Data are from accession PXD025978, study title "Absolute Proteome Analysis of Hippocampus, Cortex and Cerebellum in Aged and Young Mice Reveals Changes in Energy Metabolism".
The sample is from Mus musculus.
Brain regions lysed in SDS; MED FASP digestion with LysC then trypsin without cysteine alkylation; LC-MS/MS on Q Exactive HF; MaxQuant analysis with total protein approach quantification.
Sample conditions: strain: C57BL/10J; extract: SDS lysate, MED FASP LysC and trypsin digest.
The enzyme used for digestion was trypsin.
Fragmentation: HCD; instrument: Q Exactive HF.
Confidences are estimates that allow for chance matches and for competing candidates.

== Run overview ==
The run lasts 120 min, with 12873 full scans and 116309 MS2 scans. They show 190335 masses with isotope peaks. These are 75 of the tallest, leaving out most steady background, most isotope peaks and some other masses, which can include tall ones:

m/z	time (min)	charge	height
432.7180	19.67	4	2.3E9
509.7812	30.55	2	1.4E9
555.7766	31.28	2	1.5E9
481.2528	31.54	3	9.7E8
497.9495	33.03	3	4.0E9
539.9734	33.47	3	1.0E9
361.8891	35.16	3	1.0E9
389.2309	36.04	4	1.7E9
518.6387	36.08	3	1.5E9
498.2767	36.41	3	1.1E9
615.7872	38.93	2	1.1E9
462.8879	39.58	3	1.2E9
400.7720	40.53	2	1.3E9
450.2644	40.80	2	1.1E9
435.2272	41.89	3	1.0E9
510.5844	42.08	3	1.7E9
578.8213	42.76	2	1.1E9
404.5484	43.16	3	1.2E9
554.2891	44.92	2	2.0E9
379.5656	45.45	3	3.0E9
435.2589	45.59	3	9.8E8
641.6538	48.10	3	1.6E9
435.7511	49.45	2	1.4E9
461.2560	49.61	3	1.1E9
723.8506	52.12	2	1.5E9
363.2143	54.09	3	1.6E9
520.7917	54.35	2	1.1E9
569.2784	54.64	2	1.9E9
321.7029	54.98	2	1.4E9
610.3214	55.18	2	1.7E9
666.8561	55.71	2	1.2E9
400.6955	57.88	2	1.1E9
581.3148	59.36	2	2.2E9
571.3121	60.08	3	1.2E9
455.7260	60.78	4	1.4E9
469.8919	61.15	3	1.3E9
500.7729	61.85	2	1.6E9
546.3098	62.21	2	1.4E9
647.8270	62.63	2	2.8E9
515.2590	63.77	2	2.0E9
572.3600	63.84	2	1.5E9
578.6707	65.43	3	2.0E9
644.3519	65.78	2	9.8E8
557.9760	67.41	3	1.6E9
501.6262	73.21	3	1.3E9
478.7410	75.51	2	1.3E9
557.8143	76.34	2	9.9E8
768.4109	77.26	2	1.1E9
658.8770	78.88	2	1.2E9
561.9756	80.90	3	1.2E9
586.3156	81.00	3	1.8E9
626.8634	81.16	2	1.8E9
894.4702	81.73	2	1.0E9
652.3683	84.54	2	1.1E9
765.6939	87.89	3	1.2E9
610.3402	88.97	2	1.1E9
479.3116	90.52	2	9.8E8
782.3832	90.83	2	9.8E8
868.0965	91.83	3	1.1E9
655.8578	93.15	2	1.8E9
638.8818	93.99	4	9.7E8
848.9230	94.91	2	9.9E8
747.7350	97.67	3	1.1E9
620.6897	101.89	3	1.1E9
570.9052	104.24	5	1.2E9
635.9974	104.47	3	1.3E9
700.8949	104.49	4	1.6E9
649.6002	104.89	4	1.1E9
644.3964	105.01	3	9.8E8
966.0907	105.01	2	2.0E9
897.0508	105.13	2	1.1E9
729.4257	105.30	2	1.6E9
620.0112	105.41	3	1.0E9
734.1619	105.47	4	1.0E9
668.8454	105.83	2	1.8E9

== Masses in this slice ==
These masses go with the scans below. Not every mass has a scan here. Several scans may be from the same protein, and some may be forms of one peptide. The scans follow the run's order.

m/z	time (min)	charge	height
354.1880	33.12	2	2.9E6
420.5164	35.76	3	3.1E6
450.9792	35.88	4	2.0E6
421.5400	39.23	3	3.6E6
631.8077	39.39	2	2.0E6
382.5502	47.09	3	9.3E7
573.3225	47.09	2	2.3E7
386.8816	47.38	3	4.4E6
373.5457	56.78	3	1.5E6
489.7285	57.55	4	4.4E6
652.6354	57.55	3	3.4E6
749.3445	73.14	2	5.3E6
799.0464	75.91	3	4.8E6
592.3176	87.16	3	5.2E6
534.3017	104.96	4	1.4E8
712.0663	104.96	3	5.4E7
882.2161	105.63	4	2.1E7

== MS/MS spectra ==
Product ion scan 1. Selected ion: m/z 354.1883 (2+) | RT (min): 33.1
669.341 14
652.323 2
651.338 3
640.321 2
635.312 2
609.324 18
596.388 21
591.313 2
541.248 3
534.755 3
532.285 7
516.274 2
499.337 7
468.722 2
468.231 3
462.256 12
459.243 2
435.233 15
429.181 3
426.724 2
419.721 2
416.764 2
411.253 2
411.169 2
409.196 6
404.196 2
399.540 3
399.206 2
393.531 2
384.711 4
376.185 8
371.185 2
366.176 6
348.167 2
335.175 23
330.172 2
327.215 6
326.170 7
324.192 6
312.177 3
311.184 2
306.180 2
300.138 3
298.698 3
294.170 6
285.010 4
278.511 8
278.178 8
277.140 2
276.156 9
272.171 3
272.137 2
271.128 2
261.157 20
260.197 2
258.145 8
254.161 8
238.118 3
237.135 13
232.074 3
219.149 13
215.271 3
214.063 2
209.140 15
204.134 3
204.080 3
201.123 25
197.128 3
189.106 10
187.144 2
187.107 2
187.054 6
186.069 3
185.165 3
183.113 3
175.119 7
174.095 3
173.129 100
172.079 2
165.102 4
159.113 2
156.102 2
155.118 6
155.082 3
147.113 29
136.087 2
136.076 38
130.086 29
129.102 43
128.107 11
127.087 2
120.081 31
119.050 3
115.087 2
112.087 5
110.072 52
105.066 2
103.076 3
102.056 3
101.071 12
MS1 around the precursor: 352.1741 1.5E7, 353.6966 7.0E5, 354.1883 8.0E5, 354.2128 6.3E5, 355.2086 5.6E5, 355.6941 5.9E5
Peak assignments: none made
Likeliest peptide: no peptide assigned

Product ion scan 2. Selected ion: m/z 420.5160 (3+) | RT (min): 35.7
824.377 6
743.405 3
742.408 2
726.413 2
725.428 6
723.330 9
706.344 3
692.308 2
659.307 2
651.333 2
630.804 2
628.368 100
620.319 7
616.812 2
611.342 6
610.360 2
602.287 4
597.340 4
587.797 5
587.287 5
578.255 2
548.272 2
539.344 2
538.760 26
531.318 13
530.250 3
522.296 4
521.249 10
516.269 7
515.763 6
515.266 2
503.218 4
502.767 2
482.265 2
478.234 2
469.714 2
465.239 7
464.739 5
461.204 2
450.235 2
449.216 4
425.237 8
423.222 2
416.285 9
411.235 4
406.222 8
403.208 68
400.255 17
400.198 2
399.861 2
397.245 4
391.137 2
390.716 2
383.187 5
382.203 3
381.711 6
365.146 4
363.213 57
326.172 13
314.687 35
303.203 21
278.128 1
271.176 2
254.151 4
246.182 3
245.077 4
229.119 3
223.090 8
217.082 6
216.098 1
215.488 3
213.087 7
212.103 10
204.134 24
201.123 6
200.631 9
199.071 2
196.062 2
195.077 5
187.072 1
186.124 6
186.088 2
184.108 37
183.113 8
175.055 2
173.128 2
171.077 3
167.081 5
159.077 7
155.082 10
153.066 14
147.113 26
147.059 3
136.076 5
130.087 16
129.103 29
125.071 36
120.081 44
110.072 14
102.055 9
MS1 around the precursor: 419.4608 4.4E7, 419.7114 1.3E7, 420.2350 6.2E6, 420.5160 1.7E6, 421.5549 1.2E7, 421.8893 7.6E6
Peak assignments:
ion	m/z
y1+ +K	147.113
y3+ +CR	406.222
y4+ +D	521.249
y5+ +V	620.319
y6+ +C	723.330
y7+ +T	824.377
y8++ +N	469.714
y1-H2O+	129.103
y1-NH3+	130.087
y8-NH3++	461.204
a2+	223.090
imm(F)	120.081
Likeliest peptide: FCANTCVDCRK [high]

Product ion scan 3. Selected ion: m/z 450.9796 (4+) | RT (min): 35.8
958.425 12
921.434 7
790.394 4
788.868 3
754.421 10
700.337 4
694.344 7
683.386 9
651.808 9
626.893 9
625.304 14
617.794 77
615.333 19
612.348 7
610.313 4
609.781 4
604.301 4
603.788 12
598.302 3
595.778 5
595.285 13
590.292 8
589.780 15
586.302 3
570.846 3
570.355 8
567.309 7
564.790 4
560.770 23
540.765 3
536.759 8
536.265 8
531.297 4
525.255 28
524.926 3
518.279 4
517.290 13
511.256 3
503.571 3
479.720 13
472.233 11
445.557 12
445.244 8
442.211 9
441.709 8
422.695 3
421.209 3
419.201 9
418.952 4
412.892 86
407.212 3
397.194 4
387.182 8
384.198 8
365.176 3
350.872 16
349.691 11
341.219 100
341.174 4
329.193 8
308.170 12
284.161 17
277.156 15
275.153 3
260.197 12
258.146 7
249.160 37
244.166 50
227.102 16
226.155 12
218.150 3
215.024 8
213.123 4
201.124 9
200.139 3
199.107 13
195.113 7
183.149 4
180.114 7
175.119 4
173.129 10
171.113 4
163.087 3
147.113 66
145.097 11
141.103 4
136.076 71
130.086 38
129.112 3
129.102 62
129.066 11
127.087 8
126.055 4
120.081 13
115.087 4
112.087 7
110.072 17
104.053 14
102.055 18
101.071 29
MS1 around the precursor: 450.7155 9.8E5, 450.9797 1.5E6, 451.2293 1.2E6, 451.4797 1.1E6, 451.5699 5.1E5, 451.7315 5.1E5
Peak assignments:
ion	m/z
y1+ +K	147.113
y2+ +P	244.166
y3+ +P	341.219
y3++	171.113
y5+ +PE	567.309
y5++	284.161
y12++++	341.174
b2+ +YL	277.156
b6+	790.394
b7+ +M	921.434
b8++ +Q	525.255
b9++ +A	560.770
b10++ +N	617.794
y1-H2O+	129.102
y1-NH3+	130.086
y2-H2O+	226.155
y5-H2O++	275.153
a2+	249.160
int. PP	195.113
int. PE-CO	199.107
int. PE	227.102
int. PEPP	421.209
imm(Q)	101.071
imm(E)	102.055
imm(M)	104.053
imm(H)	110.072
imm(R-NH3)	112.087
imm(R)	129.112
imm(Y)	136.076
Likeliest peptide: YLYGRHMQANPEPPK [very high]

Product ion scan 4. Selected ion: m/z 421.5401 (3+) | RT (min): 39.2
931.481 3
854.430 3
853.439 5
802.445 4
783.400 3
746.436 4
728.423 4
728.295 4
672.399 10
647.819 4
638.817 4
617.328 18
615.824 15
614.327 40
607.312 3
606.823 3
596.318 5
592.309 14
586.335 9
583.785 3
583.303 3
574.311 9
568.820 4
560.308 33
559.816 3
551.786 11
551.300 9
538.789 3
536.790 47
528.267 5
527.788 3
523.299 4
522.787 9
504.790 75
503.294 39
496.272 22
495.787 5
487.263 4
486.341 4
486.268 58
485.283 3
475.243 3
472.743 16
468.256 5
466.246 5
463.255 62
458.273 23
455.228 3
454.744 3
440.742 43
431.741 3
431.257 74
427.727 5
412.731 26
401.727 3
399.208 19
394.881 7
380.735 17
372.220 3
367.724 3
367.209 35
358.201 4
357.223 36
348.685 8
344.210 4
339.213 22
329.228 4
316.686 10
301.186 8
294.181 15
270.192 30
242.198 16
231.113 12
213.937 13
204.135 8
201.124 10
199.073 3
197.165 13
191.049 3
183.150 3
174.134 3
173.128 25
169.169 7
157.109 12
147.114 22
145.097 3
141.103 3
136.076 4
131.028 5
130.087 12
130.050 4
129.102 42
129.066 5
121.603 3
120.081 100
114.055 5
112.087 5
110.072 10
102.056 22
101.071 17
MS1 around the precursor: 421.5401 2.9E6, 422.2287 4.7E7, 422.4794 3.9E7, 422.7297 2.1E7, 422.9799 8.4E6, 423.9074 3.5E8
Peak assignments:
ion	m/z
y1+ +K	147.114
y2+ +G	204.135
y6++	344.210
y7+ +D	802.445
y7++	401.727
y8+ +E	931.481
y8++	466.246
y9++ +L	522.787
y1-H2O+	129.102
y1-NH3+	130.087
a2+	191.049
imm(E)	102.056
imm(R-NH3)	112.087
Likeliest peptide: CDLEDERVVGK [high]

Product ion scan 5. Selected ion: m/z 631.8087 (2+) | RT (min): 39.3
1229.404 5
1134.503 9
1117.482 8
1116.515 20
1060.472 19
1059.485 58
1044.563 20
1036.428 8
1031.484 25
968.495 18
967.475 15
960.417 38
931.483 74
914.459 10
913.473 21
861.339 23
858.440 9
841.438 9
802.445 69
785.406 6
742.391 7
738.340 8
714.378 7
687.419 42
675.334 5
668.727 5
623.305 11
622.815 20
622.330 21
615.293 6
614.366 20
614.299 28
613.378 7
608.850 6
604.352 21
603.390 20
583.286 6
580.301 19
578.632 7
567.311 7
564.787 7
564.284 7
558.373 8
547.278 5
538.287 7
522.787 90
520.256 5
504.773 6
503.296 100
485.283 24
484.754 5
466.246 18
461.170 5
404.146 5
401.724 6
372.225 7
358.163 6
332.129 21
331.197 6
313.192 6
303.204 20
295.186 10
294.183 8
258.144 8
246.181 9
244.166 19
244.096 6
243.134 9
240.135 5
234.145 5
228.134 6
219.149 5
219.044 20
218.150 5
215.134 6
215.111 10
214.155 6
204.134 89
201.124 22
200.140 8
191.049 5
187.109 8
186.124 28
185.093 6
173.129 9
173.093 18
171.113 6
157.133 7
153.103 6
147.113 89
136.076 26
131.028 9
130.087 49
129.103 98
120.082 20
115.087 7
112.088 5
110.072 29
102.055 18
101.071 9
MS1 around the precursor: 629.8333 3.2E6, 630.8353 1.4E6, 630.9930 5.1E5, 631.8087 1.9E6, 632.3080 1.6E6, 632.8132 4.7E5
Same neutral mass as scan 4, in a different charge state and at about the same time. Shared peaks include that scan's y1+, y2+, y7+, y7++, y8+, y8++ and y9++.
Peak assignments:
ion	m/z
y1+ +K	147.113
y2+ +G	204.134
y3+ +V	303.204
y5+ +RV	558.373
y6+ +E	687.419
y7+ +D	802.445
y7++	401.724
y8+ +E	931.483
y8++	466.246
y9+ +L	1044.563
y9++	522.787
y10++ +D	580.301
b2+ +CD	219.044
b3+ +L	332.129
b4+ +E	461.170
b7+ +DER	861.339
b8+ +V	960.417
b9+ +V	1059.485
b10+ +G	1116.515
y1-H2O+	129.103
y1-NH3+	130.087
y2-H2O+	186.124
y2-NH3+	187.109
y7-NH3+	785.406
y8-H2O+	913.473
y8-NH3+	914.459
a2+	191.049
a9+	1031.484
int. LE	243.134
int. DLE	358.163
imm(E)	102.055
imm(R-NH3)	112.088
Likeliest peptide: CDLEDERVVGK [very high]

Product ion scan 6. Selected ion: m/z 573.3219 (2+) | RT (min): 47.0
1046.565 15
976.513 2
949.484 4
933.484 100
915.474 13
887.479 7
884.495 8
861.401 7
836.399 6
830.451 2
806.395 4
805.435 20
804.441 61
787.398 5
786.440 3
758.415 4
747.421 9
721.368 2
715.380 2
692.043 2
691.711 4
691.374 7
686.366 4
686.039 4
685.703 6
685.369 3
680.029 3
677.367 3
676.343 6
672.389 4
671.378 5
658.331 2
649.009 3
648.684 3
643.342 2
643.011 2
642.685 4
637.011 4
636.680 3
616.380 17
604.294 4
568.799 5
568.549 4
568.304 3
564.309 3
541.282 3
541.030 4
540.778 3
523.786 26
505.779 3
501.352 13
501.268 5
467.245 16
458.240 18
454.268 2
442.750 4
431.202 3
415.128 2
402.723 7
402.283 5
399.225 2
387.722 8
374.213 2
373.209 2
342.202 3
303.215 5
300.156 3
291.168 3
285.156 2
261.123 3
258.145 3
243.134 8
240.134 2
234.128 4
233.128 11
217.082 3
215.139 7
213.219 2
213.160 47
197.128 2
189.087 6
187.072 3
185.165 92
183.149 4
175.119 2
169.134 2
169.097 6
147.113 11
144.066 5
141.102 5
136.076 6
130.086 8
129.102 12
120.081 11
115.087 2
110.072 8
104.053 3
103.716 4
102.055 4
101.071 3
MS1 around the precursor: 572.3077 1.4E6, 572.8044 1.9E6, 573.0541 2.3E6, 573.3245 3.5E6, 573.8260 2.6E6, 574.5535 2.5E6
Peak assignments:
ion	m/z
y1+ +K	147.113
y2+ +R	303.215
y3+ +V	402.283
y4+ +V	501.352
y5+ +D	616.380
y6+ +M	747.421
y6++	374.213
y7+ +G	804.441
y7++	402.723
y8+ +E	933.484
y8++	467.245
y9+ +L	1046.565
y9++	523.786
b2+ +VL	213.160
b3+ +E	342.202
b4+ +G	399.225
y1-H2O+	129.102
y1-NH3+	130.086
y8-H2O+	915.474
y8-H2O++	458.240
a2+	185.165
int. EG	187.072
int. LE-CO	215.139
int. LE	243.134
int. LEG	300.156
imm(E)	102.055
imm(M)	104.053
Likeliest peptide: VLEGMDVVRK [very high]

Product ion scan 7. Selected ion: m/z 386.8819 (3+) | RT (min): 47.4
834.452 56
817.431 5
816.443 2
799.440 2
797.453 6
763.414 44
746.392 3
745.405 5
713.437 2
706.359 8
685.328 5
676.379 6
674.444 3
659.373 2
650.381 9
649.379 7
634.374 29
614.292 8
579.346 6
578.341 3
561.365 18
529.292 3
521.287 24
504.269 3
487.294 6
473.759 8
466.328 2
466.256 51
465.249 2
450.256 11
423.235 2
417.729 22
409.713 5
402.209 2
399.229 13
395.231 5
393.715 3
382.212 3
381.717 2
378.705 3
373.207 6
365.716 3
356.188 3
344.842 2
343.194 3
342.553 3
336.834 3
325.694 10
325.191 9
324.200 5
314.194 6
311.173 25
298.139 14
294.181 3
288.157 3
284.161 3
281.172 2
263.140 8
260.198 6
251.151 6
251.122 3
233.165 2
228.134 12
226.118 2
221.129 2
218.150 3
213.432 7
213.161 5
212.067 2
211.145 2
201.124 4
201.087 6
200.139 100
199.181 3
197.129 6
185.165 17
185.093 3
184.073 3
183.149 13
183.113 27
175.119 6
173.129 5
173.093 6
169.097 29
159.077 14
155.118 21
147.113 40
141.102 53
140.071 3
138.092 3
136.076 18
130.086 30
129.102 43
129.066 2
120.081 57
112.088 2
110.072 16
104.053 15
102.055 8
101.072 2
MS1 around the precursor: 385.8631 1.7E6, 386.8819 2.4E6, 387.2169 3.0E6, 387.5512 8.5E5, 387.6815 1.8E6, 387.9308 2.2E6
Peak assignments:
ion	m/z
y1+ +K	147.113
y4+ +SRM	521.287
y5+ +I	634.374
y6+ +E	763.414
y6++	382.212
y7+ +A	834.452
y7++	417.729
y8++ +P	466.256
y8+++	311.173
b2+ +NL	228.134
b3+ +P	325.191
y1-H2O+	129.102
y1-NH3+	130.086
y6-H2O+	745.405
y6-NH3+	746.392
y6-H2O++	373.207
y7-H2O+	816.443
y7-NH3+	817.431
a2+	200.139
int. PA-CO	141.102
int. PA	169.097
int. AE-CO	173.093
int. IS-CO	173.129
int. IS-H2O	183.113
int. LP-CO	183.149
int. AE	201.087
int. IS	201.124
int. LP	211.145
int. PAE	298.139
imm(E)	102.055
imm(M)	104.053
imm(R-NH3)	112.088
Likeliest peptide: NLPAEISRMK [very high]

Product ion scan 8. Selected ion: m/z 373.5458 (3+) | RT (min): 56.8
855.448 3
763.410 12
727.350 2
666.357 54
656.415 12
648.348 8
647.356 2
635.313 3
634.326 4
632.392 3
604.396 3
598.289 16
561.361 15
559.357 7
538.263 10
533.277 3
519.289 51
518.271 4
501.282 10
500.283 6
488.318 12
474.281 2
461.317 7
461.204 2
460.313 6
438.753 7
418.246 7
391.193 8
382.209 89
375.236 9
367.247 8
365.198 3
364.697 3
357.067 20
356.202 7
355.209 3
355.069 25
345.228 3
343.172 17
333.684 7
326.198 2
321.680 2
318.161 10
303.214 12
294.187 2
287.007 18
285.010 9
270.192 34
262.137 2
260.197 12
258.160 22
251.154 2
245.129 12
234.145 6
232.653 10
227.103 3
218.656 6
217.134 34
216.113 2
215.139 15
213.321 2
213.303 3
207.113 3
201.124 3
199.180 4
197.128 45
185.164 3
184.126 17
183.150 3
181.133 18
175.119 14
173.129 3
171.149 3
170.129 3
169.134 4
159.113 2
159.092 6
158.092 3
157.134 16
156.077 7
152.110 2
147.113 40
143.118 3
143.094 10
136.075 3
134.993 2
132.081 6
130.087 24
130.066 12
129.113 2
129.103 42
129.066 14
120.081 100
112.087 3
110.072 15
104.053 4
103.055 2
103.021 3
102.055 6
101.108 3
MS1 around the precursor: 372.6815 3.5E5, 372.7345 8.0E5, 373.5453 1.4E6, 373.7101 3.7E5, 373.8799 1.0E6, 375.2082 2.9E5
Peak assignments:
ion	m/z
y1+ +K	147.113
y2+ +R	303.214
y2++	152.110
y4+ +TD	519.289
y5+ +F	666.357
y5++	333.684
y6+ +P	763.410
y6++	382.209
y7++ +L	438.753
y1-H2O+	129.103
y1-NH3+	130.087
y4-H2O+	501.282
y5-H2O+	648.348
a1+	102.055
a2+	215.139
int. PFTD	461.204
imm(K)	101.108
imm(R-NH3)	112.087
imm(F)	120.081
imm(R)	129.113
Likeliest peptide: EILPFTDRK [very high]

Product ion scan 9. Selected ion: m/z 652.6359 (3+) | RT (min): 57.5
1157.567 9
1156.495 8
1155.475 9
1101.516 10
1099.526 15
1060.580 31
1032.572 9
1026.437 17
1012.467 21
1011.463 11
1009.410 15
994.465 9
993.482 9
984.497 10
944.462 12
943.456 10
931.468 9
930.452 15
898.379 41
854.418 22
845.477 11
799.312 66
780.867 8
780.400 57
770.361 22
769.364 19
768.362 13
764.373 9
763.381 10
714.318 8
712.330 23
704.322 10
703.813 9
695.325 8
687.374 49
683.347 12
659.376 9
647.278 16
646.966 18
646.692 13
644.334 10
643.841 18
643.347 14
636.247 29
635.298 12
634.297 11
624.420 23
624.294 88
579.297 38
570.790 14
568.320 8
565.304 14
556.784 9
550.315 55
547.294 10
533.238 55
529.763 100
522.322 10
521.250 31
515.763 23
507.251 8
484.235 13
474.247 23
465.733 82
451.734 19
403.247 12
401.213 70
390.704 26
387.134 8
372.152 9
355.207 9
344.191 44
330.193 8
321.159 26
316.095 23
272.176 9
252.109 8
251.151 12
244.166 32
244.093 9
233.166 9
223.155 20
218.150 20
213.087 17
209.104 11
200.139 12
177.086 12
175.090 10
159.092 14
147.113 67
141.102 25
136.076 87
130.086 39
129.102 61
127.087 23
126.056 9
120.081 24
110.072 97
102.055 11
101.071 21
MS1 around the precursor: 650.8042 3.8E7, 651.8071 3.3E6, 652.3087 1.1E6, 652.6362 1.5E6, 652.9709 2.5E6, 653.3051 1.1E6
Peak assignments:
ion	m/z
y1+ +K	147.113
y2+ +A	218.150
y3+ +C	321.159
y5+ +PD	533.238
y6+ +C	636.247
y7+ +Y	799.312
y8+ +V	898.379
y9+ +Q	1026.437
y10+ +E	1155.475
b3+ +RFV	403.247
b4+ +F	550.315
b5+ +H	687.374
b5++	344.191
b6++ +N	401.213
b7+ +E	930.452
b7++	465.733
b8++ +Q	529.763
b9++ +V	579.297
b11++ +YC	712.330
y1-H2O+	129.102
y1-NH3+	130.086
y2-H2O+	200.139
y9-NH3+	1009.410
b8-NH3++	521.250
b9-NH3++	570.790
b11-NH3++	703.813
a4+	522.322
a5+	659.376
p-NH3+++	646.966
int. PD	213.087
int. NE	244.093
int. HN	252.109
int. CPD	316.095
int. NEQ	372.152
int. PDCA	387.134
imm(Q)	101.071
imm(E)	102.055
imm(H)	110.072
imm(F)	120.081
imm(Y)	136.076
b11-NH3++ 13C	704.322
Likeliest peptide: RFVFHNEQVYCPDCAK [very high]

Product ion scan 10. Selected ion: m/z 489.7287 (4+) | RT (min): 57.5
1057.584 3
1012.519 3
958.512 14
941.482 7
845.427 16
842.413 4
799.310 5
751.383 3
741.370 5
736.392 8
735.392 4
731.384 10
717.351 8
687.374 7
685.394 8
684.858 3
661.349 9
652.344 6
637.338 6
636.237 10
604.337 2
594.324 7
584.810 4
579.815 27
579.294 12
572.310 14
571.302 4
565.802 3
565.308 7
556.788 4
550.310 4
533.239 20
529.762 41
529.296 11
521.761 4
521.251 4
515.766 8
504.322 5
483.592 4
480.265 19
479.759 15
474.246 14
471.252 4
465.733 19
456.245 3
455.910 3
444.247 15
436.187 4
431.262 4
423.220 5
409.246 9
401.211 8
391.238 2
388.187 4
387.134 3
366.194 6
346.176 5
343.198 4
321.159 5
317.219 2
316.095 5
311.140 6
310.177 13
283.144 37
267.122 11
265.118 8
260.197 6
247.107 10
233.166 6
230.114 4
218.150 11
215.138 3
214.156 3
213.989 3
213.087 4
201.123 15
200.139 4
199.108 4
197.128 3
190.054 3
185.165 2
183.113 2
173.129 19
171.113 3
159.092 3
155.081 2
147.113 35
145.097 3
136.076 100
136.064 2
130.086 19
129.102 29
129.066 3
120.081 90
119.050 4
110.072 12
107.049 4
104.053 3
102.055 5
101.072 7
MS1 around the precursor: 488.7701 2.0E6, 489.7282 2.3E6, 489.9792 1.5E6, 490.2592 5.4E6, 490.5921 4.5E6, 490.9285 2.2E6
The same neutral mass as scan 9, at another charge and at about the same time. Recurring here: that scan's b7++, b8++, b9++, y1+, y2+, y3+, y5+ and y7+.
Peak assignments:
ion	m/z
y1+ +K	147.113
y2+ +A	218.150
y3+ +C	321.159
y4+ +D	436.187
y5+ +P	533.239
y5++	267.122
y7+ +YC	799.310
b4+	550.310
b5+ +H	687.374
b6++ +N	401.211
b7++ +E	465.733
b8++ +Q	529.762
b9++ +V	579.294
y1-H2O+	129.102
y1-NH3+	130.086
y2-H2O+	200.139
y2-NH3+	201.123
b8-NH3++	521.251
int. PD	213.087
int. CPD	316.095
int. PDCA	387.134
imm(Q)	101.072
imm(E)	102.055
imm(H)	110.072
imm(F)	120.081
imm(Y)	136.076
Likeliest peptide: RFVFHNEQVYCPDCAK [very high]

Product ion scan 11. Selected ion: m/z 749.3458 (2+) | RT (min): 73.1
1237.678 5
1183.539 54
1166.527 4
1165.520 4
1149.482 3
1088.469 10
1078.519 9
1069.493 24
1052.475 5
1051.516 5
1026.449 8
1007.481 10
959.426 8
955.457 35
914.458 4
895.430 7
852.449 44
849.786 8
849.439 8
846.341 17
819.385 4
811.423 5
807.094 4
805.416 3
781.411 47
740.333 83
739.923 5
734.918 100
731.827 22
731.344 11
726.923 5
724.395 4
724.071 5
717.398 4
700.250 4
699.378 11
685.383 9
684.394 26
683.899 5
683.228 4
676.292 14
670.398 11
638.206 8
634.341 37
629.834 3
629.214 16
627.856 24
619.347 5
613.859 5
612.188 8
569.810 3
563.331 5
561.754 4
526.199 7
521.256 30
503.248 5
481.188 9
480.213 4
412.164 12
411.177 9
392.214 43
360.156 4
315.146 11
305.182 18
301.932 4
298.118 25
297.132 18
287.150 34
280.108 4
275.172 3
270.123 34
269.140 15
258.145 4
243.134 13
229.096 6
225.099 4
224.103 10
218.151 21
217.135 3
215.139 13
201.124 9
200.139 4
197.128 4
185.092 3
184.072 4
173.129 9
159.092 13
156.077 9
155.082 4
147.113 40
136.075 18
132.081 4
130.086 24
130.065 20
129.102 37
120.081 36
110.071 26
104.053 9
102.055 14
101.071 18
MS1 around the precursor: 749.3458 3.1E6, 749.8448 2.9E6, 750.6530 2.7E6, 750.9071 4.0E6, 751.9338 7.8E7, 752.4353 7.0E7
Peak assignments:
ion	m/z
y1+ +K	147.113
y2+ +A	218.151
y3+ +S	305.182
y4+ +S	392.214
y5+ +E	521.256
y6+ +L	634.341
y7+ +F	781.411
y8+ +A	852.449
y9+ +C	955.457
y10+ +N	1069.493
y11+ +N	1183.539
b2+ +QW	315.146
y1-H2O+	129.102
y1-NH3+	130.086
y2-H2O+	200.139
y2-NH3+	201.124
y5-H2O+	503.248
y10-NH3+	1052.475
y11-H2O+	1165.520
y11-NH3+	1166.527
b2-H2O+	297.132
b2-NH3+	298.118
b3-H2O+	411.177
b3-NH3+	412.164
b4-NH3+	526.199
b5-NH3+	629.214
b6-NH3+	700.250
b7-H2O+	846.341
b8-H2O+	959.426
b9-H2O+	1088.469
a1+	101.071
a2+	287.150
p-H2O++	740.333
int. LE-CO	215.139
int. LE	243.134
imm(E)	102.055
imm(F)	120.081
imm(W)	159.092
Likeliest peptide: QWNNCAFLESSAK [very high]

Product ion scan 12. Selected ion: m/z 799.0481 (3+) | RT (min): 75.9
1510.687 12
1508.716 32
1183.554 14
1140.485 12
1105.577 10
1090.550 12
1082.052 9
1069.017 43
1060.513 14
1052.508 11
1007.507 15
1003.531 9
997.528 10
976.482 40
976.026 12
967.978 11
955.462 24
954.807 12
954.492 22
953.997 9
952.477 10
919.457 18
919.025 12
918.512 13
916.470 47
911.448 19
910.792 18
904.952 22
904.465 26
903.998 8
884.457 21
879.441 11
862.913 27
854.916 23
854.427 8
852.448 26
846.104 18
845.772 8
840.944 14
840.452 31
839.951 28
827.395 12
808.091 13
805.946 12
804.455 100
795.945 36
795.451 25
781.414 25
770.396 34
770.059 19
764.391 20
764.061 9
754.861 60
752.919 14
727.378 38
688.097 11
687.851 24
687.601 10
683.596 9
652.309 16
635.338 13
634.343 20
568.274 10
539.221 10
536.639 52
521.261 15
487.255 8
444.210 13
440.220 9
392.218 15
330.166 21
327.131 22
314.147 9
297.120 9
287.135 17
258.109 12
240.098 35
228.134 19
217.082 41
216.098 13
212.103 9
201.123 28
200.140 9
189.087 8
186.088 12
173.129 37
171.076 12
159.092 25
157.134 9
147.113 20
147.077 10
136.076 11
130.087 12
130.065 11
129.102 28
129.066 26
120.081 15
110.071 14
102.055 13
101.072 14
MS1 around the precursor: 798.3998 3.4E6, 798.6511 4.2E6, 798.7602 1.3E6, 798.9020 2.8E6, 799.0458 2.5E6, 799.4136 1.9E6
Peak assignments:
ion	m/z
y1+ +K	147.113
y4+ +SSA	392.218
y5+ +E	521.261
y6+ +L	634.343
y7+ +F	781.414
y8+ +A	852.448
y9+ +C	955.462
y11+ +NN	1183.554
y14++ +RQW	827.395
y15++ +A	862.913
y16++ +L	919.457
y17++ +N	976.482
y19++ +GQ	1069.017
b2+ +EQ	258.109
y1-H2O+	129.102
y1-NH3+	130.087
y2-H2O+	200.140
y2-NH3+	201.123
y7-NH3+	764.391
y17-NH3++	967.978
y19-NH3++	1060.513
b2-H2O+	240.098
b3-H2O+	297.120
b5-H2O+	539.221
b6-H2O+	652.309
b8-H2O+	879.441
b8-H2O++	440.220
b9-H2O+	1007.507
a1+	102.055
a3+	287.135
int. QGQ	314.147
int. LES	330.166
imm(Q)	101.072
imm(F)	120.081
imm(W)	159.092
Likeliest peptide: EQGQNLARQWNNCAFLESSAK at M+1 [very high]

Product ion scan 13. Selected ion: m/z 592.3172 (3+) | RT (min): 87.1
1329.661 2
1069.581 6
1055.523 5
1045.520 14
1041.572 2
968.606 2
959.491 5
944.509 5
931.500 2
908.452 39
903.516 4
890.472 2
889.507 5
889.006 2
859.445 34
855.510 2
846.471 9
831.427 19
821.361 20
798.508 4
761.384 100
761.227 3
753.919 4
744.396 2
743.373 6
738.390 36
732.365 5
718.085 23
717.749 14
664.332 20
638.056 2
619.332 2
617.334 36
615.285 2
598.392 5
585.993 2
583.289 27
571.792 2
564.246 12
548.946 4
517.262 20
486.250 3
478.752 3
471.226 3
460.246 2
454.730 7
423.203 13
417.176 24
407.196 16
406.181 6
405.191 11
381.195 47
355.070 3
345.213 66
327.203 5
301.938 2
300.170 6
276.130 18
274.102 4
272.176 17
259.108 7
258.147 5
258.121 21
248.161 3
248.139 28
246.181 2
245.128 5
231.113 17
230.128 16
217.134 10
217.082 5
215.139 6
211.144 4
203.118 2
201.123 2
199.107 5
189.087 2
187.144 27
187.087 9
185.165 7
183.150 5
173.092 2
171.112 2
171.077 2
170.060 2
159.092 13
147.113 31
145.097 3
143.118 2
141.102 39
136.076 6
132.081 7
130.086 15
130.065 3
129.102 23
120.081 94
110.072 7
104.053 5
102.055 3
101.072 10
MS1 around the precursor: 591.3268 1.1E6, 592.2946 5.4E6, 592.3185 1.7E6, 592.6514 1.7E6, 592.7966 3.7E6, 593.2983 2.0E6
Peak assignments:
ion	m/z
y1+ +K	147.113
y3+ +ME	407.196
y5+ +PI	617.334
y6+ +D	732.365
y7+ +V	831.427
y9+ +GA	959.491
y14++	738.390
b2+ +LW	300.170
b9+	944.509
y1-H2O+	129.102
y1-NH3+	130.086
y2-H2O+	258.147
b12-H2O++	619.332
a2+	272.176
int. VGAV	327.203
int. PIME	471.226
imm(E)	102.055
imm(M)	104.053
imm(F)	120.081
imm(W)	159.092
Likeliest peptide: LWGGRFVGAVDPIMEK [high]
Likely co-fragmented peptide: QFFPFGDPTK/2 at m/z 592.29, with y2+ 248.161, y3+ 345.213, b3+ 423.203, y5+ 517.262, y6+ 664.332, y7+ 761.384, y8+ 908.452, y9+ 1055.523

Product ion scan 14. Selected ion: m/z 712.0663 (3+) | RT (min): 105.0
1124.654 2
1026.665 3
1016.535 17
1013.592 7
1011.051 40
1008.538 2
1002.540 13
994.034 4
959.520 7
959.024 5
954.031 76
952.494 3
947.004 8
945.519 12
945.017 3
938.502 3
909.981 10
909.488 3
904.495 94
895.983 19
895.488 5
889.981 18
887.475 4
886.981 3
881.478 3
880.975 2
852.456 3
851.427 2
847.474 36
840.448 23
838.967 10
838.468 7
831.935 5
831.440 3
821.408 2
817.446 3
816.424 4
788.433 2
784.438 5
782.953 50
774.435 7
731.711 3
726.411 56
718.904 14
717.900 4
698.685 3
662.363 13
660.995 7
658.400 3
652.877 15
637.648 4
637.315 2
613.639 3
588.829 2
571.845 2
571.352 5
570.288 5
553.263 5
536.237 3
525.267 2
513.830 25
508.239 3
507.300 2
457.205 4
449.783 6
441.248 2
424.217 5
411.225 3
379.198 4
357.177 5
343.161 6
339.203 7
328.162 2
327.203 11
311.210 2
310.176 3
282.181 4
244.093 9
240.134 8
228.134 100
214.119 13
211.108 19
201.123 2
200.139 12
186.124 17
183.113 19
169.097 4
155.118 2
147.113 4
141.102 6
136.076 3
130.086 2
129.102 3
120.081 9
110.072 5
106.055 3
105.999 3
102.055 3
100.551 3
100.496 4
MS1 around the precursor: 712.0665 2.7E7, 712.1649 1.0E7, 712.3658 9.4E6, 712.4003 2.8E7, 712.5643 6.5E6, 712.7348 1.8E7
Peak assignments:
ion	m/z
y1+ +K	147.113
y5+	658.400
y8++ +LVR	513.830
y10++ +YD	652.877
y11++ +F	726.411
y12++ +I	782.953
y13++ +E	847.474
y14++ +N	904.495
y15++ +V	954.031
y16++ +N	1011.051
b2+ +IN	228.134
b3+ +V	327.203
b4+ +N	441.248
b5+ +E	570.288
y1-H2O+	129.102
y1-NH3+	130.086
y9-NH3+	1124.654
y11-NH3++	717.900
y12-NH3++	774.435
y13-H2O++	838.468
y13-NH3++	838.967
y14-H2O++	895.488
y14-NH3++	895.983
y15-H2O++	945.017
y15-NH3++	945.519
y16-NH3++	1002.540
b2-NH3+	211.108
b3-NH3+	310.176
b4-NH3+	424.217
b5-NH3+	553.263
a2+	200.139
int. NV-CO	186.124
int. NV	214.119
int. NE	244.093
int. NVN	328.162
int. VNE	343.161
int. NEI	357.177
int. NVNE	457.205
imm(E)	102.055
imm(F)	120.081
imm(Y)	136.076
Likeliest peptide: INVNEIFYDLVRQINRK [very high]

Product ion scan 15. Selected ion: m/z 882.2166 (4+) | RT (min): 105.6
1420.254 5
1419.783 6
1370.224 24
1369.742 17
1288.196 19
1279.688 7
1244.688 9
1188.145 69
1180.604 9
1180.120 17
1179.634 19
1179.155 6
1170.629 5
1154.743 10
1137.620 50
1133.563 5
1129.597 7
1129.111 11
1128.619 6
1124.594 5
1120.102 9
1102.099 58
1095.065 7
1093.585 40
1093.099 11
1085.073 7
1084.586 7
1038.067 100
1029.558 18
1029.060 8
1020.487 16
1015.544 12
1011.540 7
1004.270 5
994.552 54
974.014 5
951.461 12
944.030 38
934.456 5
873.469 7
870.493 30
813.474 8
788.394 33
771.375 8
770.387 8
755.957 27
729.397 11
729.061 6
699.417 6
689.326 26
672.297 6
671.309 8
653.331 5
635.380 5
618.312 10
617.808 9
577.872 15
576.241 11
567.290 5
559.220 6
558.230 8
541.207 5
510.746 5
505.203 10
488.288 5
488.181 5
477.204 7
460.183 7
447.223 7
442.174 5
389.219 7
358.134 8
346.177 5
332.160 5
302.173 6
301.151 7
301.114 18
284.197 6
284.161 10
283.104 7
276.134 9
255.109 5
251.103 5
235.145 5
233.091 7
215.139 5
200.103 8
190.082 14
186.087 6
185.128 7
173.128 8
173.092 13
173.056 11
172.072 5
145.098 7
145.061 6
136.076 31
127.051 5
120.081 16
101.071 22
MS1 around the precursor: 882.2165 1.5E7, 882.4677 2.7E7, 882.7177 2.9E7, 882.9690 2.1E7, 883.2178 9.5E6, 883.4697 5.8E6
Peak assignments:
ion	m/z
y9+	1154.743
y9++	577.872
y10++ +D	635.380
y11++ +Q	699.417
y12++ +L	755.957
y13++ +D	813.474
y14++ +N	870.493
y15++ +F	944.030
y16++ +T	994.552
y17++ +S	1038.067
y18++ +Q	1102.099
y19++ +A	1137.620
y20++ +T	1188.145
y21++ +I	1244.688
y22++ +S	1288.196
y23++ +Y	1369.742
b2+ +N[+0.9840]G	173.056
b3+ +Q	301.114
b4+ +G	358.134
b5+ +F	505.203
b6+ +A	576.241
b7+ +L	689.326
b8+ +V	788.394
b9+ +Y	951.461
y17-H2O++	1029.060
y17-NH3++	1029.558
y18-H2O++	1093.099
y18-NH3++	1093.585
y19-H2O++	1128.619
y19-NH3++	1129.111
y20-NH3++	1179.634
y22-NH3++	1279.688
b3-H2O+	283.104
b5-NH3+	488.181
b6-H2O+	558.230
b6-NH3+	559.220
b7-H2O+	671.309
b7-NH3+	672.297
b8-H2O+	770.387
b8-NH3+	771.375
b10-H2O+	1020.487
b11-H2O+	1133.563
a2+	145.061
int. TA-CO	145.098
int. TA	173.092
int. AL	185.128
int. GQ	186.087
int. AQ	200.103
int. IT	215.139
int. YS-H2O	233.091
int. YS	251.103
int. GFA	276.134
int. SIT-H2O	284.161
int. ALV	284.197
int. TAQ	301.151
int. SIT	302.173
int. GFAL	389.219
imm(Q)	101.071
imm(F)	120.081
imm(Y)	136.076
Likeliest peptide: N[+0.9840]GQGFALVYSITAQSTFNDLQDLREQILRVK [high]

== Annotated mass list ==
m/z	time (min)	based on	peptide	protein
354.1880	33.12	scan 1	unassigned	-
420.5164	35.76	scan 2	FCANTCVDCRK	Fhl1
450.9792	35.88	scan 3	YLYGRHMQANPEPPK	Rsu1
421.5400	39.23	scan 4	CDLEDERVVGK	Rap1b (or a close relative)
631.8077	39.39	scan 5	CDLEDERVVGK	Rap1b (or a close relative)
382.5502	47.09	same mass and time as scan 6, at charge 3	VLEGMDVVRK	Ppib
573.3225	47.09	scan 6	VLEGMDVVRK	Ppib
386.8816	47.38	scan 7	NLPAEISRMK	Lrrc40
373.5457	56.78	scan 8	EILPFTDRK	Gtf3c4
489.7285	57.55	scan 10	RFVFHNEQVYCPDCAK	Fhl1
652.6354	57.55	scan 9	RFVFHNEQVYCPDCAK	Fhl1
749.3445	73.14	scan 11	QWNNCAFLESSAK	Rap1b
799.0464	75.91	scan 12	EQGQNLARQWNNCAFLESSAK at M+1	Rap1b
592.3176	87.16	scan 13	LWGGRFVGAVDPIMEK	Asl
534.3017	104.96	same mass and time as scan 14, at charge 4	INVNEIFYDLVRQINRK	Rap1b (or a close relative)
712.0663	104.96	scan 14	INVNEIFYDLVRQINRK	Rap1b (or a close relative)
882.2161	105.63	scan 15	N[+0.9840]GQGFALVYSITAQSTFNDLQDLREQILRVK	Rap1b (or a close relative)

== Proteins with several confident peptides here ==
- Scans 2, 9 and 10: 2 peptides of Four and a half LIM domains protein 1 (Fhl1, P97447). These scans cover residues 35-45 and 263-278 of its 280 residues.
- Scans 4, 5, 11, 12, 14 and 15: 5 peptides of Ras-related protein Rap-1b (Rap1b, Q99JI6). These scans cover residues 74-104, 118-149 and 152-168 of its 184 residues. 3 of the peptides could also come from a close relative.